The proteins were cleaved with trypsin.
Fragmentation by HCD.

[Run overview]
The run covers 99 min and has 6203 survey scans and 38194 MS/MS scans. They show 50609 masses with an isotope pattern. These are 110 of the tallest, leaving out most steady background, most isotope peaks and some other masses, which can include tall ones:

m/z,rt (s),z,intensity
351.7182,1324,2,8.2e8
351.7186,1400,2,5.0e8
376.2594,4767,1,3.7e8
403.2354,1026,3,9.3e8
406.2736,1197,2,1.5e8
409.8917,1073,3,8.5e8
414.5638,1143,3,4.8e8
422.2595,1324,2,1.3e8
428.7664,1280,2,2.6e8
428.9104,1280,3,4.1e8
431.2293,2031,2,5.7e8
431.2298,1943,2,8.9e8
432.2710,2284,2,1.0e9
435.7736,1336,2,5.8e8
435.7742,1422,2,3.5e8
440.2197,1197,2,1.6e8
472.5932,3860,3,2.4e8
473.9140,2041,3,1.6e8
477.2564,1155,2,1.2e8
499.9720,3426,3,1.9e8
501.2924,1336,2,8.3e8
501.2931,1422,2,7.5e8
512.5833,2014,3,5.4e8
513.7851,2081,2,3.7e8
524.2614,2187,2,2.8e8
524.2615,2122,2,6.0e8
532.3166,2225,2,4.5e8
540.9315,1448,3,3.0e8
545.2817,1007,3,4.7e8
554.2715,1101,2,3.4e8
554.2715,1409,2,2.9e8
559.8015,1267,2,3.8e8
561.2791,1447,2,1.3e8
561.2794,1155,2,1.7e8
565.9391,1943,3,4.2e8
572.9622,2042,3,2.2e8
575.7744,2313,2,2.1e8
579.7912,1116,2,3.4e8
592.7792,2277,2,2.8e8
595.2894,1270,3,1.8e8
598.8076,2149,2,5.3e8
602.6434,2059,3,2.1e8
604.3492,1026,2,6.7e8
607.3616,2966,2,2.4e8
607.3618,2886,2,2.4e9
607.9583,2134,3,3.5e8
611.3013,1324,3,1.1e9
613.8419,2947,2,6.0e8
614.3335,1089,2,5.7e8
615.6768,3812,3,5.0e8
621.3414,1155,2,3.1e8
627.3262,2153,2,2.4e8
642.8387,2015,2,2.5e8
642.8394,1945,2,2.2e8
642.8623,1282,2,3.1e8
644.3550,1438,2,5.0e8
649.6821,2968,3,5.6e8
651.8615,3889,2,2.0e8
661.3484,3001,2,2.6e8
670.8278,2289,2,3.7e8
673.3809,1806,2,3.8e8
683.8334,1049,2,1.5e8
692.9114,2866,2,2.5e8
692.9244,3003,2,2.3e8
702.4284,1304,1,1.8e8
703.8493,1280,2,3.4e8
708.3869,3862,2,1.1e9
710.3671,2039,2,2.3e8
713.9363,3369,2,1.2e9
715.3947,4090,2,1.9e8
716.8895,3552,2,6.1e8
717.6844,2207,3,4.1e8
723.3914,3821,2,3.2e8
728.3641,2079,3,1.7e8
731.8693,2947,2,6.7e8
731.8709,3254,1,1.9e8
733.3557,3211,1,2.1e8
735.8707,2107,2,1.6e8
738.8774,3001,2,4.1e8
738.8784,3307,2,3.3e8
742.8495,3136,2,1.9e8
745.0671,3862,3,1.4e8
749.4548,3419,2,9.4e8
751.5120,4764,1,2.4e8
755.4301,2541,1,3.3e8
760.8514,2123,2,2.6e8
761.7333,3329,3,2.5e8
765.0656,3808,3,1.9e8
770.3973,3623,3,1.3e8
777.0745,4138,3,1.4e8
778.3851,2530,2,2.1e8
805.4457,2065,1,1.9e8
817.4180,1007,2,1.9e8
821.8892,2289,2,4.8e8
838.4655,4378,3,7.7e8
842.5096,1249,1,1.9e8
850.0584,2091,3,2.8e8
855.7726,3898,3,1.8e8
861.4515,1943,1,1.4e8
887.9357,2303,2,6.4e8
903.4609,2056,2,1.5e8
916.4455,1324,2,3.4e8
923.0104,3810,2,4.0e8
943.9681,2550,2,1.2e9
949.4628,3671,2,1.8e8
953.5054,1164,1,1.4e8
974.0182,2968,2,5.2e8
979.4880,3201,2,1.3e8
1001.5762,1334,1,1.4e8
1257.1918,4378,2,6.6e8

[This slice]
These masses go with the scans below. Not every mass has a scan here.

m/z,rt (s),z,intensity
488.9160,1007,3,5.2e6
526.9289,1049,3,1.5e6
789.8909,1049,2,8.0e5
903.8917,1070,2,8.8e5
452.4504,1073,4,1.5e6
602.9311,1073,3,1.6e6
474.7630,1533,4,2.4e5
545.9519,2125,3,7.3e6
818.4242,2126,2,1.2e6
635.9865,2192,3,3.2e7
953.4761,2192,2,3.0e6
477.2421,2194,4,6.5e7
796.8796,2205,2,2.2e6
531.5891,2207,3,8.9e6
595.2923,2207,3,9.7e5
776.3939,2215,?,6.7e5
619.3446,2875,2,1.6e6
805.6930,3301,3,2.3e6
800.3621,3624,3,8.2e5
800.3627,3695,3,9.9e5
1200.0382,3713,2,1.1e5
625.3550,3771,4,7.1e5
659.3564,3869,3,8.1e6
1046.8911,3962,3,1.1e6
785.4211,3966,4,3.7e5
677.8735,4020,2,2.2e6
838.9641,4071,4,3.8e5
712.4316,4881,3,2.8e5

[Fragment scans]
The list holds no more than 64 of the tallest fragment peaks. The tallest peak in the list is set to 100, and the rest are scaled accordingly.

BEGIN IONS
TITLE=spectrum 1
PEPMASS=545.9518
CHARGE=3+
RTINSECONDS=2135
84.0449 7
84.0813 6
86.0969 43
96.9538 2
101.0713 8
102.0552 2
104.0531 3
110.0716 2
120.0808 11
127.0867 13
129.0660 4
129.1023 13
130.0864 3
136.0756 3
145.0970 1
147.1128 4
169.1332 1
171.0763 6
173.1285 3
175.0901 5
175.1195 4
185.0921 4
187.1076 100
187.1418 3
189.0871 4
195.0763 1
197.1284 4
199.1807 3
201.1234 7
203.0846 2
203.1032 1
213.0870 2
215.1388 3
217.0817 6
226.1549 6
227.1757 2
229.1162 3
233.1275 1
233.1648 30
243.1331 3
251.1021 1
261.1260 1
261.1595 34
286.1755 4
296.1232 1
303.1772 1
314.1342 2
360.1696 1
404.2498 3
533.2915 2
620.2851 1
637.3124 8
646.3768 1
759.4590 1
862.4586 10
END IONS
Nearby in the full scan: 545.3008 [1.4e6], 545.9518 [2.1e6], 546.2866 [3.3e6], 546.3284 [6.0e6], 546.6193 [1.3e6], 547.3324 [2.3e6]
Peak annotations: 175.1195 y1 +R, 637.3124 y5, 862.4586 y7 +PK, 217.0817 b2 +TD, 360.1696 y3-NH3, 620.2851 y5-NH3, 189.0871 a2, 84.0449 imm(E-H2O), 84.0813 imm(K-NH3), 86.0969 imm(L/I), 102.0552 imm(E), 104.0531 imm(M), 136.0756 imm(Y)
Putative peptide: TDLETTLPKPYMAR [90%]

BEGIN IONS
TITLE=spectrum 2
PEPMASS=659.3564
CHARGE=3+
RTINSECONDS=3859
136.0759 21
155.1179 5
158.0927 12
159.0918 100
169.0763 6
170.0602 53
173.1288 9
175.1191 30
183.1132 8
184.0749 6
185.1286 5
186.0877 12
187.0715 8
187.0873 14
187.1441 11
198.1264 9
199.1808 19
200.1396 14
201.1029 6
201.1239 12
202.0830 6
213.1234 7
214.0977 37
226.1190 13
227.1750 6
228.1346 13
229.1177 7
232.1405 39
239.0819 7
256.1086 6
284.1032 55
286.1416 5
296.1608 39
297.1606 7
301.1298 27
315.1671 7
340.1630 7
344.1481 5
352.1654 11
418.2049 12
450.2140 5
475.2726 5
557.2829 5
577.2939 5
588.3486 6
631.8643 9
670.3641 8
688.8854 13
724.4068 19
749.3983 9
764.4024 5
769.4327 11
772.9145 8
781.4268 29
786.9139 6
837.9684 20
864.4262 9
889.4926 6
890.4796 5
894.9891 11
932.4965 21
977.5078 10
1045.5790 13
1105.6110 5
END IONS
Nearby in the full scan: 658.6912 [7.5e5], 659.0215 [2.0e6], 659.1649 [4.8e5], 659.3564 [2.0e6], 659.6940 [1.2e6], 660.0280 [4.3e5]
Peak annotations: 175.1191 y1 +R, 450.2140 y4 +MGS, 749.3983 y7 +SLV, 864.4262 y8 +D, 977.5078 y9 +L, 1105.6110 y10 +K, 227.1750 b2 +LL, 158.0927 y1-NH3, 199.1808 a2
Putative peptide: LLDAVEDLKLDSLVMGSR at M+2 [90%]

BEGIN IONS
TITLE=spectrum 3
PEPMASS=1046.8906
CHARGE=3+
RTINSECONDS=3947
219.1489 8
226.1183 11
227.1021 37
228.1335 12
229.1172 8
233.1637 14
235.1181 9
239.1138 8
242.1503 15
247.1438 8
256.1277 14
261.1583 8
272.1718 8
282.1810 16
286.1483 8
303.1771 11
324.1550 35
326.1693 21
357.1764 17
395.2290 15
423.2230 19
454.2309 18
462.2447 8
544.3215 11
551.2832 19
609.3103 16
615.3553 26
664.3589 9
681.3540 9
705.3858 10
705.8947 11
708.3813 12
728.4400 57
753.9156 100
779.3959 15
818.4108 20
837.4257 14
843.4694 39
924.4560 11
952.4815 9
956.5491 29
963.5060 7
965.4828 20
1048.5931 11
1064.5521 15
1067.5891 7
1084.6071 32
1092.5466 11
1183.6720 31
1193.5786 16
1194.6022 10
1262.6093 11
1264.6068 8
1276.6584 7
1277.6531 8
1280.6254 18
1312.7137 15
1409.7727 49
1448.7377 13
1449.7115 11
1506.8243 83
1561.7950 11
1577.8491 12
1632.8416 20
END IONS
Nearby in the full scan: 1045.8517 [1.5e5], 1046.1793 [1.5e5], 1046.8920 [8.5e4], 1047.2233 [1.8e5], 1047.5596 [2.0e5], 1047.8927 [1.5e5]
Peak annotations: 303.1771 y2 +QR, 544.3215 y4 +LQ, 615.3553 y5 +A, 728.4400 y6 +I, 843.4694 y7 +D, 956.5491 y8 +I, 1084.6071 y9 +Q, 1183.6720 y10 +V, 1312.7137 y11 +E, 1409.7727 y12 +P, 705.3858 y12 2+, 1506.8243 y13 +P, 753.9156 y13 2+, 1577.8491 y14 +A, 242.1503 b3 +LAG, 357.1764 b4 +D, 454.2309 b5 +P, 681.3540 b7 +NL, 818.4108 b8 +H, 965.4828 b9 +F, 1064.5521 b10 +V, 1193.5786 b11 +E, 1280.6254 b12 +S, 1561.7950 b15 +PAL, 1632.8416 b16 +A, 286.1483 y2-NH3, 1067.5891 y9-NH3, 1262.6093 b12-H2O, 219.1489 internal FV-CO, 227.1021 internal PE, 228.1335 internal NL, 229.1172 internal VE, 247.1438 internal FV, 256.1277 internal SPA, 282.1810 internal PAL, 324.1550 internal PPE, 326.1693 internal PEV, 423.2230 internal PPEV, 462.2447 internal PNLH, 551.2832 internal PPEVQ, 609.3103 internal PNLHF, 708.3813 internal PNLHFV
Putative peptide: LAGDPNLHFVESPALAPPEVQIDIALQQR [50%]; else LAGDPNLHFVESPALAPPEVQIDLALQQR [50%]

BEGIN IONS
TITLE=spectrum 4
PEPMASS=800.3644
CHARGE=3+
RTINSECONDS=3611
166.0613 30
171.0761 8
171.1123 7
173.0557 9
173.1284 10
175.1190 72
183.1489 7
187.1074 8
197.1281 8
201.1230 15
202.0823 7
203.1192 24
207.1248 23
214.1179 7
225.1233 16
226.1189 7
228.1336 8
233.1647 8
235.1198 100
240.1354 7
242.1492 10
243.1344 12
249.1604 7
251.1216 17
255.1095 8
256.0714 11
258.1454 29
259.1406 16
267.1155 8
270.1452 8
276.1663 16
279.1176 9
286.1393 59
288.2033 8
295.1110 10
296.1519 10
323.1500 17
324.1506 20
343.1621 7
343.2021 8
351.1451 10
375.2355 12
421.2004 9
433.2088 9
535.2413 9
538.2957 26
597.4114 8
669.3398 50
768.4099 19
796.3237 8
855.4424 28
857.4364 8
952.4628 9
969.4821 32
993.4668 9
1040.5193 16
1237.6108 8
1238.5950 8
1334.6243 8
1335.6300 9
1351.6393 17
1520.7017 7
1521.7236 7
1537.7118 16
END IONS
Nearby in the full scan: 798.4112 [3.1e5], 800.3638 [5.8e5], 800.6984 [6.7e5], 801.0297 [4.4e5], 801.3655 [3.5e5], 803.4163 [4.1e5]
Peak annotations: 175.1190 y1 +R, 276.1663 y2 +T, 375.2355 y3 +V, 538.2957 y4 +Y, 669.3398 y5 +M, 768.4099 y6 +V, 855.4424 y7 +S, 969.4821 y8 +N, 1040.5193 y9 +A, 173.0557 b2 +DG, 286.1393 b3 +I, 433.2088 b4 +F, 259.1406 y2-NH3, 952.4628 y8-NH3, 1351.6393 y12-CH4SO, 258.1454 a3, 421.2004 internal PHW, 535.2413 internal PHWN, 796.3237 internal PHWNM(ox)N
Putative peptide: DGIFMPHWNM(ox)NANSVMYVTR [65%]; else DGIFM(ox)PHWNMNANSVMYVTR [35%]

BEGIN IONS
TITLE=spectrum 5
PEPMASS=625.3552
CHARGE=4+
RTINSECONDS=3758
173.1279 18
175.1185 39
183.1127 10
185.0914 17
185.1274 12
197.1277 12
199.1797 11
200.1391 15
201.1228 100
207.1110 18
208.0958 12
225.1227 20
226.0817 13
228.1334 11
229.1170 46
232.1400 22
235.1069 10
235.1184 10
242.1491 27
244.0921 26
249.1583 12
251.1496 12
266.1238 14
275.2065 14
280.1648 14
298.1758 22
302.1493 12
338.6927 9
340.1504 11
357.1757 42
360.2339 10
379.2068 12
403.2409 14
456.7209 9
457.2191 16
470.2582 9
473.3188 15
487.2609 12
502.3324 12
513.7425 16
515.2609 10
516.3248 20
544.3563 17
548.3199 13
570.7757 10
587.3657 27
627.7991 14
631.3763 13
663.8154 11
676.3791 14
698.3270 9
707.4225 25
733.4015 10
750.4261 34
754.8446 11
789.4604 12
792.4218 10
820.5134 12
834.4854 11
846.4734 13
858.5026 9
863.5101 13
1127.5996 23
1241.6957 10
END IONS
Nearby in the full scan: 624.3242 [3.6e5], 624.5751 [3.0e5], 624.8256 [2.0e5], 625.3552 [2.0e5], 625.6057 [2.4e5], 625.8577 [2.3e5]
Peak annotations: 275.2065 y2 +KK, 502.3324 y4 +NL, 631.3763 y5 +E, 858.5026 y7 +NL, 1127.5996 y10 +GPD, 242.1491 b2 +LQ, 357.1757 b3 +D, 470.2582 b4 +I, 225.1227 b2-NH3, 340.1504 b3-NH3
Putative peptide: LQDILPSIIHQLGPDNLENLKK [90%]

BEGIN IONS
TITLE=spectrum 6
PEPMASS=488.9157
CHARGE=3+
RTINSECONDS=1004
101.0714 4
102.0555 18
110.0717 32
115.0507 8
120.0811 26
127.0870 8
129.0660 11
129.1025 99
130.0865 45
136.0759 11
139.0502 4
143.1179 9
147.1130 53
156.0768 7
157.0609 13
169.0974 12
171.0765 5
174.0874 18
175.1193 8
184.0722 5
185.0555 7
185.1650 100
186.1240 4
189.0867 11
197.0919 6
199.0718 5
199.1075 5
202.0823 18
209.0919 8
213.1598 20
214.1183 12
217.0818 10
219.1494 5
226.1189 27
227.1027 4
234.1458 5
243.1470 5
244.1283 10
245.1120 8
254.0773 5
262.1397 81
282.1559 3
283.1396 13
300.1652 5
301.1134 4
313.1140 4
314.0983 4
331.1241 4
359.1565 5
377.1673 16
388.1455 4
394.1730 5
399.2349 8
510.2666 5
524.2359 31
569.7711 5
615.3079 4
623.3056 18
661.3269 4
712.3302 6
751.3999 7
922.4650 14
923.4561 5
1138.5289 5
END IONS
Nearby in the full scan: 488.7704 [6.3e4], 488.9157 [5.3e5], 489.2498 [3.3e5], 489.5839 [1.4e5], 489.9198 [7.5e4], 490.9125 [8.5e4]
Peak annotations: 147.1130 y1 +K, 262.1397 y2 +D, 377.1673 y3 +D, 189.0867 y3 2+, 524.2359 y4 +F, 623.3056 y5 +V, 751.3999 y6 +K, 922.4650 y8 +GN, 1138.5289 y10 +SE, 569.7711 y10 2+, 213.1598 b2 +IV, 129.1025 y1-H2O, 130.0865 y1-NH3, 244.1283 y2-H2O, 245.1120 y2-NH3, 359.1565 y3-H2O, 185.1650 a2, 174.0874 internal NS-CO, 184.0722 internal NS-H2O, 186.1240 internal VN-CO, 199.0718 internal SE-H2O, 202.0823 internal NS, 214.1183 internal VN, 217.0818 internal SE, 243.1470 internal NK, 300.1652 internal GNK, 301.1134 internal EGN, 313.1140 internal NSE-H2O, 331.1241 internal NSE, 388.1455 internal NSEG, 399.2349 internal GNKV, 102.0555 imm(E), 120.0811 imm(F)
Putative peptide: IVNSEGNKVFDDK [99%]

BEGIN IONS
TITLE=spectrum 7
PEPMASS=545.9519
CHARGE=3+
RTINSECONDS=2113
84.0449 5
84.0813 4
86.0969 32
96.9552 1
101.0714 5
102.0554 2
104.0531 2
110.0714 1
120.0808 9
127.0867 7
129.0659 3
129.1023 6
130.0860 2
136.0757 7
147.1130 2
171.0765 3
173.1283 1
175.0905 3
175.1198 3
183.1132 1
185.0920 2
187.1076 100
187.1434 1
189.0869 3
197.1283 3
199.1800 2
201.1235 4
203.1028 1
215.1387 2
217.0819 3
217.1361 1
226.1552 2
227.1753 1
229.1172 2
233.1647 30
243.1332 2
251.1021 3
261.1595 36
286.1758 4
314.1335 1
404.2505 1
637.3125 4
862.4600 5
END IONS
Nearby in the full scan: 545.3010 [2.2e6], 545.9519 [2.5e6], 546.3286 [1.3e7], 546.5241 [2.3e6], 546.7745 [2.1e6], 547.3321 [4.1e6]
Same precursor as scan 1 and at about the same time. Recurring here: scan 1's b2, y1, y5 and y7.
Peak annotations: 175.1198 y1 +R, 637.3125 y5, 862.4600 y7 +PK, 217.0819 b2 +TD, 189.0869 a2, 84.0449 imm(E-H2O), 84.0813 imm(K-NH3), 86.0969 imm(L/I), 102.0554 imm(E), 104.0531 imm(M), 136.0757 imm(Y)
Putative peptide: TDLETTLPKPYMAR [90%]

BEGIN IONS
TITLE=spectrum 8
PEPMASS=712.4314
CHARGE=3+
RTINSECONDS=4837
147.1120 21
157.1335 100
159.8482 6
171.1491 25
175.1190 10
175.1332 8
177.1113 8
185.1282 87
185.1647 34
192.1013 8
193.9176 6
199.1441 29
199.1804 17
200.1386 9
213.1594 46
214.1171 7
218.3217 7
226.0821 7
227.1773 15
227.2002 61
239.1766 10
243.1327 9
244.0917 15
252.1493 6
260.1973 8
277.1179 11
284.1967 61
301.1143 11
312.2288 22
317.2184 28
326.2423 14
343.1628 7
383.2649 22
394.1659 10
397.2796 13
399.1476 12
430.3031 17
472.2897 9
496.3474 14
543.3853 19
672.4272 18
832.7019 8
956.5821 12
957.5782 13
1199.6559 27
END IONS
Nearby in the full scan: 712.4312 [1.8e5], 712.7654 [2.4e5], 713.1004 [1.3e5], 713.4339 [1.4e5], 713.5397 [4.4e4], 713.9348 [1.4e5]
Peak annotations: none
Putative peptide: no peptide assigned

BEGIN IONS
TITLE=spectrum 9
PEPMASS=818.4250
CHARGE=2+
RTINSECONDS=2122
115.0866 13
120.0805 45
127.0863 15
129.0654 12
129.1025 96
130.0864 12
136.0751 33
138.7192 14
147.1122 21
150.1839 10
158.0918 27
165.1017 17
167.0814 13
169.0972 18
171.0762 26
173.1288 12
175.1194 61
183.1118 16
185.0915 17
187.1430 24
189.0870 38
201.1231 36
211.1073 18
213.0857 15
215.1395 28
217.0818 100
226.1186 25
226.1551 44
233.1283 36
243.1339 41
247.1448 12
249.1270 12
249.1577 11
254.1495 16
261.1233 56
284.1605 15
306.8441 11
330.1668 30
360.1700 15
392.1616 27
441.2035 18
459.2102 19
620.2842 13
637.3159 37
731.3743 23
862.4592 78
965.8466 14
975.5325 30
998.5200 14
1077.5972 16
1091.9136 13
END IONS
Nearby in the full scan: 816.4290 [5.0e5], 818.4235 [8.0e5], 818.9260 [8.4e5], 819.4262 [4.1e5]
The same neutral mass as scan 7, in a different charge state and at about the same time. The peaks in common include scan 7's b2, y1, y5 and y7.
Peak annotations: 175.1194 y1 +R, 637.3159 y5, 862.4592 y7 +PK, 975.5325 y8 +L, 217.0818 b2 +TD, 330.1668 b3 +L, 459.2102 b4 +E, 731.3743 b13 2+, 158.0918 y1-NH3, 360.1700 y3-NH3, 620.2842 y5-NH3, 441.2035 b4-H2O, 189.0870 a2, 392.1616 internal PYM, 136.0751 imm(Y)
Putative peptide: TDLETTLPKPYMAR [99%]

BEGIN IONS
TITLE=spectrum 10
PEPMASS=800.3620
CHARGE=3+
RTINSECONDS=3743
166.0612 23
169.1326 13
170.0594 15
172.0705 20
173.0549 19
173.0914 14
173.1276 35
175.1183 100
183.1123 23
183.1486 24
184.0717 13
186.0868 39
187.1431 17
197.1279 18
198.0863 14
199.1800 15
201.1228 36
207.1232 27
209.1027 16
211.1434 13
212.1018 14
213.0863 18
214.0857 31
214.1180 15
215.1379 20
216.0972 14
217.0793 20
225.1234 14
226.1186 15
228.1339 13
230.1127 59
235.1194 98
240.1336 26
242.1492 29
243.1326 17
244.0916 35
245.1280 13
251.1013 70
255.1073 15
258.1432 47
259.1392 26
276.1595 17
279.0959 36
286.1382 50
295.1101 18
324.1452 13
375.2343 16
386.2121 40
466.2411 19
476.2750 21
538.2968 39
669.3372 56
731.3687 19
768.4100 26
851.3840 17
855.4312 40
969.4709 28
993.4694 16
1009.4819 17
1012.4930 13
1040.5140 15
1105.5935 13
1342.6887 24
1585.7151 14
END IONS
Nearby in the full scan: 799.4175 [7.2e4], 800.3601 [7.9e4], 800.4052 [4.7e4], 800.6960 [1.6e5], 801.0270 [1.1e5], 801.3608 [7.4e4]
Peak annotations: 175.1183 y1 +R, 375.2343 y3 +VT, 538.2968 y4 +Y, 669.3372 y5 +M, 768.4100 y6 +V, 855.4312 y7 +S, 969.4709 y8 +N, 1040.5140 y9 +A, 1585.7151 y13, 173.0549 b2 +DG, 286.1382 b3 +I, 259.1392 y2-NH3, 258.1432 a3
Putative peptide: DGIFM(ox)PHWNMNANSVMYVTR [75%]; else DGIFMPHWNM(ox)NANSVMYVTR [25%]

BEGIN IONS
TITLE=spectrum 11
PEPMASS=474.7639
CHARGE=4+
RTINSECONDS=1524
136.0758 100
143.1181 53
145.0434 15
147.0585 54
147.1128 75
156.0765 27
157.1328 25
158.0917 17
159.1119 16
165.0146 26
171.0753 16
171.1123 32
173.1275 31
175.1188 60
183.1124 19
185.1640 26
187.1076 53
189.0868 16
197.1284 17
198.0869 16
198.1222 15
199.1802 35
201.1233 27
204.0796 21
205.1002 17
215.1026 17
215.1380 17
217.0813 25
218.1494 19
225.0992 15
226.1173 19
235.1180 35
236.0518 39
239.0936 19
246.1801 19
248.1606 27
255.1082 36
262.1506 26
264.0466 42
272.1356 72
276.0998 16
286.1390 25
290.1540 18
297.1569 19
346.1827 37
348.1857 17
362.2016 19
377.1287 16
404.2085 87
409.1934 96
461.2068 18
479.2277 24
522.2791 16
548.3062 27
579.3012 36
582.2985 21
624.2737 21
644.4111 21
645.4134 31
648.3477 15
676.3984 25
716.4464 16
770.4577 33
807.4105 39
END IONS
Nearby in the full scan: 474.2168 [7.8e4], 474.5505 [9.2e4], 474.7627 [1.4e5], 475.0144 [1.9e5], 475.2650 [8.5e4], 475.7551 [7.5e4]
Peak annotations: 147.1128 y1 +K, 248.1606 y2 +T, 362.2016 y3 +N, 548.3062 y5 +SV, 676.3984 y6 +K, 272.1356 b2 +DR, 409.1934 b3 +H, 205.1002 b3 2+, 522.2791 b4 +I, 579.3012 b5 +G, 290.1540 b5 2+, 807.4105 b7 +ID, 404.2085 b7 2+, 255.1082 b2-NH3, 286.1390 internal GID
Putative peptide: DRHIGIDVNSIKSVNTK [99%]

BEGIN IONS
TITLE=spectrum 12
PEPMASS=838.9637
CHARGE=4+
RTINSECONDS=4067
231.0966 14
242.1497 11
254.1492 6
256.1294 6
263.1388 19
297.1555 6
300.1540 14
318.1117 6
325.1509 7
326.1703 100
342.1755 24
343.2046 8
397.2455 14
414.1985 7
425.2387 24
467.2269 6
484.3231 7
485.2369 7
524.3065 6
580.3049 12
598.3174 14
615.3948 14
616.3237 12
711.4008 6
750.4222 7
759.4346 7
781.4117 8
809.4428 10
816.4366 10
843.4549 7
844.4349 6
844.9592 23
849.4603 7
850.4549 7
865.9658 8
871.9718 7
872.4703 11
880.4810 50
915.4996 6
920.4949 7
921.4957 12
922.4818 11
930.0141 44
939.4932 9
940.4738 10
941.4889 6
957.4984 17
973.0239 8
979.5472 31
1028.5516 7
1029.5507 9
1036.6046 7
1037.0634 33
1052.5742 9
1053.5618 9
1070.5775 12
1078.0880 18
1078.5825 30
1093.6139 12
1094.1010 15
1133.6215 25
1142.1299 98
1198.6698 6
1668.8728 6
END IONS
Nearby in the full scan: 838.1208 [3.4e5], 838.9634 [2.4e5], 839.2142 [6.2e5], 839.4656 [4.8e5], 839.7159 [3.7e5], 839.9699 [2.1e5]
Peak annotations: 615.3948 y5, 809.4428 y13 2+, 844.9592 y14 2+ +A, 880.4810 y15 2+ +A, 930.0141 y16 2+ +V, 979.5472 y17 2+ +V, 1037.0634 y18 2+ +D, 1142.1299 y20 2+ +PL, 1198.6698 y21 2+ +L, 242.1497 b3 +LAG, 616.3237 b7, 843.4549 b9 +IN, 957.4984 b10 +N, 1070.5775 b11 +L, 871.9718 y15-NH3 2+, 921.4957 y16-NH3 2+, 1028.5516 y18-NH3 2+, 1133.6215 y20-NH3 2+, 598.3174 b7-H2O, 711.4008 b8-H2O, 939.4932 b10-H2O, 940.4738 b10-NH3, 1052.5742 b11-H2O, 1053.5618 b11-NH3, 326.1703 internal PLD, 342.1755 internal INN, 425.2387 internal PLDV, 524.3065 internal PLDVV, 872.4703 y15-NH3 2+ 13C
Putative peptide: LAGTSSVINNLPLDVVAATFNLQRNEARQLK [90%]

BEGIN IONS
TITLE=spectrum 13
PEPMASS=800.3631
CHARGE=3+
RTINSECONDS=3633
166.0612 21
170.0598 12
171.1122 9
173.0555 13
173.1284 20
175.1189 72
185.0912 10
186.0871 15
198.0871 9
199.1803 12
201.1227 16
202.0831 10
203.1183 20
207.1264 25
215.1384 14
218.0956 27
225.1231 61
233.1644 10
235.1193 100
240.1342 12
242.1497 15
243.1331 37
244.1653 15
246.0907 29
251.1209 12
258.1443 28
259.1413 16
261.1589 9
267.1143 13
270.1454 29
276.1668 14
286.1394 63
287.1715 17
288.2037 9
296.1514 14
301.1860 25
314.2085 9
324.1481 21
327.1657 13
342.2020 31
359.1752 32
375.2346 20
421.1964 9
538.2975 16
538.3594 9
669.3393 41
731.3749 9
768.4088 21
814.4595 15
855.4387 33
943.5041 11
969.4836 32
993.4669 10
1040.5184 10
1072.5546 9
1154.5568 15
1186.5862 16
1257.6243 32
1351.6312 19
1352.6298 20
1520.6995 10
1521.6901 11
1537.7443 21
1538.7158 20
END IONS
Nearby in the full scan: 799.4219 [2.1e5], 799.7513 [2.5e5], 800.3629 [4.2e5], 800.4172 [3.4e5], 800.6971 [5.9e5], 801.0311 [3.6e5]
Peak annotations: 175.1189 y1 +R, 276.1668 y2 +T, 375.2346 y3 +V, 538.2975 y4 +Y, 669.3393 y5 +M, 768.4088 y6 +V, 855.4387 y7 +S, 969.4836 y8 +N, 1040.5184 y9 +A, 1154.5568 y10 +N, 173.0555 b2 +DG, 286.1394 b3 +I, 259.1413 y2-NH3, 258.1443 a3, 421.1964 internal PHW
Putative peptide: DGIFMPHWNM(ox)NANSVMYVTR [60%]; else DGIFM(ox)PHWNMNANSVMYVTR [40%]

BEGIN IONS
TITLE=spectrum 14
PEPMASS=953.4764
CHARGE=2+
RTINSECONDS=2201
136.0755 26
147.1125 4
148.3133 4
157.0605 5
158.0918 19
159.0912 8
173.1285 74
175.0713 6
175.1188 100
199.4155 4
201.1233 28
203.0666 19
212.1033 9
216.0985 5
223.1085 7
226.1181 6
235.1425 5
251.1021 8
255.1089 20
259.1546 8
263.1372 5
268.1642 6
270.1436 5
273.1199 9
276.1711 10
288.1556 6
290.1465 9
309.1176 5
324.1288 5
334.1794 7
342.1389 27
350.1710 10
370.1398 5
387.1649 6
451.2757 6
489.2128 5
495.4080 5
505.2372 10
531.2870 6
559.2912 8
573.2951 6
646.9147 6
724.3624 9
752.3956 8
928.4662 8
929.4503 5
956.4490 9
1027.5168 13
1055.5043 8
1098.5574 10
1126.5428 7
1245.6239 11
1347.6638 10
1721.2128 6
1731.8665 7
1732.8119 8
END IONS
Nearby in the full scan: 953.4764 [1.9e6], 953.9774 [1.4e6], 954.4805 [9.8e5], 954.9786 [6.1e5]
Peak annotations: 175.1188 y1 +R, 290.1465 y2 +D, 505.2372 y4 +TN, 1347.6638 y11, 752.3956 y12 2+ +R, 201.1233 b2 +SL, 288.1556 b3 +S, 559.2912 b5 +DR, 956.4490 b8 +FSY, 1055.5043 b9 +V, 1126.5428 b10 +A, 1731.8665 b15, 158.0918 y1-NH3, 273.1199 y2-NH3, 387.1649 y3-NH3, 270.1436 b3-H2O, 173.1285 a2, 531.2870 a5, 1027.5168 a9, 1098.5574 a10, 175.0713 internal SD-CO, 203.0666 internal SD, 216.0985 internal TN, 223.1085 internal SY-CO, 235.1425 internal YV-CO, 251.1021 internal SY, 263.1372 internal YV, 276.1711 internal FK, 334.1794 internal YVA, 350.1710 internal SYV, 136.0755 imm(Y)
Putative peptide: SLSDRFSYVAFKTNDR [99%]

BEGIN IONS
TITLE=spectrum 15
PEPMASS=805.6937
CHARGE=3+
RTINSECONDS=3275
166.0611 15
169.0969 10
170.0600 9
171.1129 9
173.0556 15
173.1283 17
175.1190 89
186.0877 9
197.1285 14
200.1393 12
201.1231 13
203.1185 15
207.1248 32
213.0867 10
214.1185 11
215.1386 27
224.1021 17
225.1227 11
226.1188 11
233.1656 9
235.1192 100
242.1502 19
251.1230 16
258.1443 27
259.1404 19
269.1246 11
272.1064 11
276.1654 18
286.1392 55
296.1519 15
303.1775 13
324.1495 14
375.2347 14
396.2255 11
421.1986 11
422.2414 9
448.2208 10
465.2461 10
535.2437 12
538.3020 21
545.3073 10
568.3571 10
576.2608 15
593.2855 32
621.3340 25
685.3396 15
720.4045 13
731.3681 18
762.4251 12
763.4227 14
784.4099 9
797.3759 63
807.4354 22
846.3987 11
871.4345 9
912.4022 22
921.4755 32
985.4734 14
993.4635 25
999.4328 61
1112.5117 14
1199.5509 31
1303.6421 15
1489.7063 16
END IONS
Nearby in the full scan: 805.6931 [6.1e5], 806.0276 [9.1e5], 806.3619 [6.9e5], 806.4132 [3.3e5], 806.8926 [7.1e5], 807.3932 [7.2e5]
Peak annotations: 175.1190 y1 +R, 276.1654 y2 +T, 375.2347 y3 +V, 538.3020 y4 +Y, 685.3396 y5 +M(ox), 784.4099 y6 +V, 871.4345 y7 +S, 985.4734 y8 +N, 173.0556 b2 +DG, 286.1392 b3 +I, 259.1404 y2-NH3, 621.3340 y5-CH4SO, 720.4045 y6-CH4SO, 807.4354 y7-CH4SO, 921.4755 y8-CH4SO, 258.1443 a3, 421.1986 internal PHW, 535.2437 internal PHWN
Putative peptide: DGIFMPHWNM(ox)NANSVM(ox)YVTR [65%]; else DGIFM(ox)PHWNMNANSVM(ox)YVTR [35%]

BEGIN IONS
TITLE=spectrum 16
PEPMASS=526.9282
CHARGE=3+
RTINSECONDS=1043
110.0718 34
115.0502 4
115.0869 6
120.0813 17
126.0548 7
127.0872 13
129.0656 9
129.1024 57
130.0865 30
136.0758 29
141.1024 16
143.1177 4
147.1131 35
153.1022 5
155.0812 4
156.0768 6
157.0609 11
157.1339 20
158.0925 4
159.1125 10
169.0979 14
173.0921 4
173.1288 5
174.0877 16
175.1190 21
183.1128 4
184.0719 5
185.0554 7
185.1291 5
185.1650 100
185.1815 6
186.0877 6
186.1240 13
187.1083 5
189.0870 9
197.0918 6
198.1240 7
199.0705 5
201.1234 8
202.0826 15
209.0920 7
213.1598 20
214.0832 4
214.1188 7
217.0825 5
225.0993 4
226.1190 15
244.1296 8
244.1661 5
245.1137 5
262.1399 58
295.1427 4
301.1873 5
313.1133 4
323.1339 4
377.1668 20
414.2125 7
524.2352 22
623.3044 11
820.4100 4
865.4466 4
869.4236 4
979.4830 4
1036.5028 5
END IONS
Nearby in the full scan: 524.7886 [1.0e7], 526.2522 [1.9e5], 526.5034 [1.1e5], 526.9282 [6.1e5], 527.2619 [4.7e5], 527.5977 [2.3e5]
Against scan 6, this peptide measures about 114.04 Da heavier. Recurring here: that scan's b2, y1, y2, y3, y3 2+, y4 and y5. Moved by the same mass: scan 6's y8 to 1036.5028.
Peak annotations: 147.1131 y1 +K, 262.1399 y2 +D, 377.1668 y3 +D, 189.0870 y3 2+, 524.2352 y4 +F, 623.3044 y5 +V, 979.4830 y7 +NK(glut), 1036.5028 y8 +G, 213.1598 b2 +IV, 129.1024 y1-H2O, 130.0865 y1-NH3, 244.1296 y2-H2O, 245.1137 y2-NH3, 185.1650 a2, 174.0877 internal NS-CO, 184.0719 internal NS-H2O, 186.1240 internal VN-CO, 199.0705 internal SE-H2O, 202.0826 internal NS, 214.1188 internal VN, 217.0825 internal SE, 120.0813 imm(F)
Putative peptide: IVNSEGNK(glut)VFDDK [90%]

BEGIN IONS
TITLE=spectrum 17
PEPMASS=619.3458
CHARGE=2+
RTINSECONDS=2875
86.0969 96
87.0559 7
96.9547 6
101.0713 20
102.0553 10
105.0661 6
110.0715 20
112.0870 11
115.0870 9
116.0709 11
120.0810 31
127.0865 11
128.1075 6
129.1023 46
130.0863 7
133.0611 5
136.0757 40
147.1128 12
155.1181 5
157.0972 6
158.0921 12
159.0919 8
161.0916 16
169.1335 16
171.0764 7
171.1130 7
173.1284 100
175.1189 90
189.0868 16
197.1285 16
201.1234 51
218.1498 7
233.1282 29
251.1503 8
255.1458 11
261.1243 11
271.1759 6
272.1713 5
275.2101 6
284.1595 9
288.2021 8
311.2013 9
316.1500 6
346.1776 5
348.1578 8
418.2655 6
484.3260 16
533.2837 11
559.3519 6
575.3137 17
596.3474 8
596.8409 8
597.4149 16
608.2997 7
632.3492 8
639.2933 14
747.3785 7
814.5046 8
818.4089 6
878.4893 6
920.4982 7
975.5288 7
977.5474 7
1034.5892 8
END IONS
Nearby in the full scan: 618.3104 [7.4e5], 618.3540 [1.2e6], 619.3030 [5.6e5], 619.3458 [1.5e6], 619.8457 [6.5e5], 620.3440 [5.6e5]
Peak annotations: 147.1128 y1 +K, 218.1498 y2 +A, 418.2655 y4 +SL, 197.1285 b2 +VP, 129.1023 y1-H2O, 130.0863 y1-NH3, 201.1234 y2-NH3, 814.5046 y8-CH4SO, 169.1335 a2, 348.1578 internal PYS, 86.0969 imm(L/I), 136.0757 imm(Y)
Putative peptide: VPYSILM(ox)SLAK [98%]

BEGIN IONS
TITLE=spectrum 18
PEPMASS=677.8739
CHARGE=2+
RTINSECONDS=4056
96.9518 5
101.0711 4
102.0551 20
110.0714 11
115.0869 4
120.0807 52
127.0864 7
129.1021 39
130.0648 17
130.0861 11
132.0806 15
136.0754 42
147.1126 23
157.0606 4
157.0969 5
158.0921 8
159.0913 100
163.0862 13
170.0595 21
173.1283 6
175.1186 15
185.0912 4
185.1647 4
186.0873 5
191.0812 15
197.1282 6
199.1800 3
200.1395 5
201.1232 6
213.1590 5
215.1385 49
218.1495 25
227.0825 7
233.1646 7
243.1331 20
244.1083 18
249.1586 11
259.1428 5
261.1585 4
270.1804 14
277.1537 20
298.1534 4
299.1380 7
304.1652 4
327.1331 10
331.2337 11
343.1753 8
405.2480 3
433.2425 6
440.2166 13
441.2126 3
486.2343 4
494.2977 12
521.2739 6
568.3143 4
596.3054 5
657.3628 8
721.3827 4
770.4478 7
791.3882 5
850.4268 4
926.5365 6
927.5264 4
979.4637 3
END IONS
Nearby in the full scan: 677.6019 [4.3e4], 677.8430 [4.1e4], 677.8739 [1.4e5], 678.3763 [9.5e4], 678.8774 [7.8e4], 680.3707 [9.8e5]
Peak annotations: 147.1126 y1 +K, 218.1495 y2 +A, 331.2337 y3 +I, 494.2977 y4 +Y, 657.3628 y5 +Y, 770.4478 y6 +L, 926.5365 y8 +GV, 243.1331 b2 +LE, 486.2343 b4 +WG, 129.1021 y1-H2O, 130.0861 y1-NH3, 200.1395 y2-H2O, 201.1232 y2-NH3, 215.1385 a2, 157.0969 internal GV, 185.1647 internal VL-CO, 213.1590 internal VL, 244.1083 internal WG, 249.1586 internal LY-CO, 270.1804 internal GVL, 277.1537 internal LY, 299.1380 internal YY-CO, 327.1331 internal YY, 343.1753 internal WGV, 433.2425 internal GVLY, 440.2166 internal LYY, 102.0551 imm(E), 136.0754 imm(Y), 159.0913 imm(W)
Putative peptide: LEWGVLYYIAK [99%]

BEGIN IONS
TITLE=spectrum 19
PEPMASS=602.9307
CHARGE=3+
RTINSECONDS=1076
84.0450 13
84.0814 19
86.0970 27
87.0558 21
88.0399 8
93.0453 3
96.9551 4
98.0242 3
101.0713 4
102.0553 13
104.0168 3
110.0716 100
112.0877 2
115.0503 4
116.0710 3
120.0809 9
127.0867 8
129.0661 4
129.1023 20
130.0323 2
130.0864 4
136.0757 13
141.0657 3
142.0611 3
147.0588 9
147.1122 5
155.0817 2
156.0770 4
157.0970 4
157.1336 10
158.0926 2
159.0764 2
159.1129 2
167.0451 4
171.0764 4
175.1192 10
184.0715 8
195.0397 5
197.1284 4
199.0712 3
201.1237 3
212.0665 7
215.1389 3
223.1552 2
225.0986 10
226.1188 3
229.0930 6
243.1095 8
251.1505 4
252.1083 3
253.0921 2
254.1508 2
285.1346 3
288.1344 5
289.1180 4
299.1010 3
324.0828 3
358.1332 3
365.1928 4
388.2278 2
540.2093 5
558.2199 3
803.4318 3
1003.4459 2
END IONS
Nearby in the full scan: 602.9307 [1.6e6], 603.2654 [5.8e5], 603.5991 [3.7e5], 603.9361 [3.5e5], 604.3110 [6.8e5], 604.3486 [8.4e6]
Peak annotations: 243.1095 y2 +HS, 558.2199 y5 +EAD, 229.0930 b2 +NN, 358.1332 b3 +E, 88.0399 y1-H2O, 225.0986 y2-H2O, 540.2093 y5-H2O, 1003.4459 y9-H2O, 212.0665 b2-NH3, 87.0558 a1, 223.1552 internal HL-CO, 251.1505 internal HL, 252.1083 internal NH, 253.0921 internal DH, 285.1346 internal FH, 365.1928 internal HLN, 84.0450 imm(E-H2O), 86.0970 imm(L/I), 102.0553 imm(E), 110.0716 imm(H), 120.0809 imm(F)
Putative peptide: NNEGSFHLNHVEADHS [90%]

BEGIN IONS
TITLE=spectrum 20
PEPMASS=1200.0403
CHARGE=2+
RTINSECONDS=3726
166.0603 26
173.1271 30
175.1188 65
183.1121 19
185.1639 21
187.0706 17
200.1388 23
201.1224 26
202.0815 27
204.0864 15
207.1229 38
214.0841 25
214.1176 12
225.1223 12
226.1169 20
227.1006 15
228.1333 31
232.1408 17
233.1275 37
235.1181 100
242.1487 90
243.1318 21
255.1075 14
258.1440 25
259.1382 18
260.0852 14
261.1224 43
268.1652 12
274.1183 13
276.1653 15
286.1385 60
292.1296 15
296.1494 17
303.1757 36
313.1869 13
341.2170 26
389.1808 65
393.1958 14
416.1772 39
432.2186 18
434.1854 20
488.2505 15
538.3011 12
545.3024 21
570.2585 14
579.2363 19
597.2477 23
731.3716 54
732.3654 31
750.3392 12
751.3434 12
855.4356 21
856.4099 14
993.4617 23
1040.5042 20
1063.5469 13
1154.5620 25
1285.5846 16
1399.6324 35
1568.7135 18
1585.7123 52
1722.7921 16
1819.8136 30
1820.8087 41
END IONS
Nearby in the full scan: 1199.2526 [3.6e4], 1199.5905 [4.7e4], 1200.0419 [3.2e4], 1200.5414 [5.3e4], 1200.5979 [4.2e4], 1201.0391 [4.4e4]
Peak annotations: 175.1188 y1 +R, 276.1653 y2 +T, 538.3011 y4 +YV, 855.4356 y7 +SVM, 1040.5042 y9 +AN, 1154.5620 y10 +N, 1285.5846 y11 +M, 1399.6324 y12 +N, 1585.7123 y13 +W, 1722.7921 y14 +H, 1819.8136 y15 +P, 286.1385 b3 +DGI, 259.1382 y2-NH3, 1568.7135 y13-NH3, 258.1440 a3, 1820.8087 y15 13C
Putative peptide: DGIFM(ox)PHWNMNANSVMYVTR [99%]

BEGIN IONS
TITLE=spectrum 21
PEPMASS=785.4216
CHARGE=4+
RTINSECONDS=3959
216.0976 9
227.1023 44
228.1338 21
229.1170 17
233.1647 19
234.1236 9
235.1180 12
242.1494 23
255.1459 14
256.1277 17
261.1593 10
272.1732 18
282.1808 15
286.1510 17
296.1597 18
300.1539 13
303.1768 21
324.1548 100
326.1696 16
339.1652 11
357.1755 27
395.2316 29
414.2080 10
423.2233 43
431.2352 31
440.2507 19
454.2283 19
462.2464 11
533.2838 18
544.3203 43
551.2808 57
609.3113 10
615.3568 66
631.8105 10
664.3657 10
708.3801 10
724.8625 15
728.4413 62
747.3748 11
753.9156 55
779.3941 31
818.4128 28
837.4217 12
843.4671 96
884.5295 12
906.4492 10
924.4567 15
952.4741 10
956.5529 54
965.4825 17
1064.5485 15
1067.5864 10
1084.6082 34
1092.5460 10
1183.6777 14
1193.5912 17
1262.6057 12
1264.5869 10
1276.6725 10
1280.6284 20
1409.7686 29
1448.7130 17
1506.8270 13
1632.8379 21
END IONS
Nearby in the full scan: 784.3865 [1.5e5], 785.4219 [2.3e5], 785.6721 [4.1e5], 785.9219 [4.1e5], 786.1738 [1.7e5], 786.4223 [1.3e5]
Peak annotations: 303.1768 y2 +QR, 431.2352 y3 +Q, 544.3203 y4 +L, 615.3568 y5 +A, 728.4413 y6 +I, 843.4671 y7 +D, 956.5529 y8 +I, 1084.6082 y9 +Q, 1183.6777 y10 +V, 1409.7686 y12 +PE, 1506.8270 y13 +P, 753.9156 y13 2+, 242.1494 b3 +LAG, 357.1755 b4 +D, 454.2283 b5 +P, 818.4128 b8 +NLH, 965.4825 b9 +F, 1064.5485 b10 +V, 1193.5912 b11 +E, 1280.6284 b12 +S, 1448.7130 b14 +PA, 724.8625 b14 2+, 1632.8379 b16 +LA, 286.1510 y2-NH3, 414.2080 y3-NH3, 1067.5864 y9-NH3, 339.1652 b4-H2O, 1262.6057 b12-H2O, 631.8105 b12-H2O 2+, 227.1023 internal PE, 228.1338 internal NL, 229.1170 internal VE, 256.1277 internal SPA, 282.1808 internal PAL, 300.1539 internal DIA, 324.1548 internal PPE, 326.1696 internal PEV, 423.2233 internal PPEV, 462.2464 internal PNLH, 551.2808 internal PPEVQ, 609.3113 internal PNLHF, 664.3657 internal PPEVQI, 708.3801 internal PNLHFV
Putative peptide: LAGDPNLHFVESPALAPPEVQIDIALQQR [50%]; else LAGDPNLHFVESPALAPPEVQIDLALQQR [50%]

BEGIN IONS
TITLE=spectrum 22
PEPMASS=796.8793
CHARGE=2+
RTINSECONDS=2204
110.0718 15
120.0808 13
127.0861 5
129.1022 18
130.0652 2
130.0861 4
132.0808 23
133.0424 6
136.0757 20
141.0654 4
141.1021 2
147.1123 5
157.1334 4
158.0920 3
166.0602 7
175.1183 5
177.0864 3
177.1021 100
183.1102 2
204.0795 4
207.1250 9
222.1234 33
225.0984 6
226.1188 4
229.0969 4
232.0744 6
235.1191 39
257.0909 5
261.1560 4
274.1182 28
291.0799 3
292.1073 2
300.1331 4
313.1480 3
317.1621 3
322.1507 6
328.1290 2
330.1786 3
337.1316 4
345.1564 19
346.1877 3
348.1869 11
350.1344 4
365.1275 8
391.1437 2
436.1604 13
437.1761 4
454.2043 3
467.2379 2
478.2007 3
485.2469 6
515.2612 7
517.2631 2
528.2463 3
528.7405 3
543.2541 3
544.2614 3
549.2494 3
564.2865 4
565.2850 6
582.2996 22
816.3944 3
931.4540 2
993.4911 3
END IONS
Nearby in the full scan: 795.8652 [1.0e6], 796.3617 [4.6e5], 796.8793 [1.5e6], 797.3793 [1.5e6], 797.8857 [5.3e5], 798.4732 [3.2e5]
Peak annotations: 147.1123 y1 +K, 261.1560 y2 +N, 348.1869 y3 +S, 485.2469 y4 +H, 582.2996 y5 +P, 816.3944 y7 +YA, 365.1275 b2 +(cam)-FC(cam), 436.1604 b3 +A, 549.2494 b4 +L, 129.1022 y1-H2O, 130.0861 y1-NH3, 330.1786 y3-H2O, 467.2379 y4-H2O, 564.2865 y5-H2O, 177.1021 a1, 337.1316 a2, 204.0795 internal C(cam)A-CO, 207.1250 internal PH-CO, 225.0984 internal HS, 232.0744 internal C(cam)A, 235.1191 internal PH, 322.1507 internal PHS, 345.1564 internal C(cam)AL, 350.1344 internal DYA, 110.0718 imm(H), 120.0808 imm(F), 133.0424 imm(C(cam)), 136.0757 imm(Y)
Putative peptide: (cam)-FC(cam)ALIDYAPHSNK [90%]

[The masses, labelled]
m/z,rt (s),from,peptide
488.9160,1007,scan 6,IVNSEGNKVFDDK
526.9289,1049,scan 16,IVNSEGNK(glut)VFDDK
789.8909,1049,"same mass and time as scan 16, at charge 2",IVNSEGNK(glut)VFDDK
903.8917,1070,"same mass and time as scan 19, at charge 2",NNEGSFHLNHVEADHS
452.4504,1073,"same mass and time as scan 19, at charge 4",NNEGSFHLNHVEADHS
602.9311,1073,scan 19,NNEGSFHLNHVEADHS
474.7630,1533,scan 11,DRHIGIDVNSIKSVNTK
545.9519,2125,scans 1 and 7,TDLETTLPKPYMAR
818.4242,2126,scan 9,TDLETTLPKPYMAR
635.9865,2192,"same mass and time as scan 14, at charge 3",SLSDRFSYVAFKTNDR
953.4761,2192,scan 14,SLSDRFSYVAFKTNDR
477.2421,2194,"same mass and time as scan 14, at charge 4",SLSDRFSYVAFKTNDR
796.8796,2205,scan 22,(cam)-FC(cam)ALIDYAPHSNK
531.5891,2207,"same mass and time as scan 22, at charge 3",(cam)-FC(cam)ALIDYAPHSNK
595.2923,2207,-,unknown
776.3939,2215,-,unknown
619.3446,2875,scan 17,VPYSILM(ox)SLAK
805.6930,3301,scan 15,DGIFMPHWNM(ox)NANSVM(ox)YVTR (site uncertain)
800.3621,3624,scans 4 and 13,DGIFMPHWNM(ox)NANSVMYVTR (site uncertain)
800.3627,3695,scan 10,DGIFM(ox)PHWNMNANSVMYVTR (site uncertain)
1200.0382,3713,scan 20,DGIFM(ox)PHWNMNANSVMYVTR
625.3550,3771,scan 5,LQDILPSIIHQLGPDNLENLKK
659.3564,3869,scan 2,LLDAVEDLKLDSLVMGSR at M+2
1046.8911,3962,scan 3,LAGDPNLHFVESPALAPPEVQIDIALQQR (I or L uncertain)
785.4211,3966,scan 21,LAGDPNLHFVESPALAPPEVQIDIALQQR (I or L uncertain)
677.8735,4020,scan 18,LEWGVLYYIAK
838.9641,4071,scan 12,LAGTSSVINNLPLDVVAATFNLQRNEARQLK
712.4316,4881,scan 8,unknown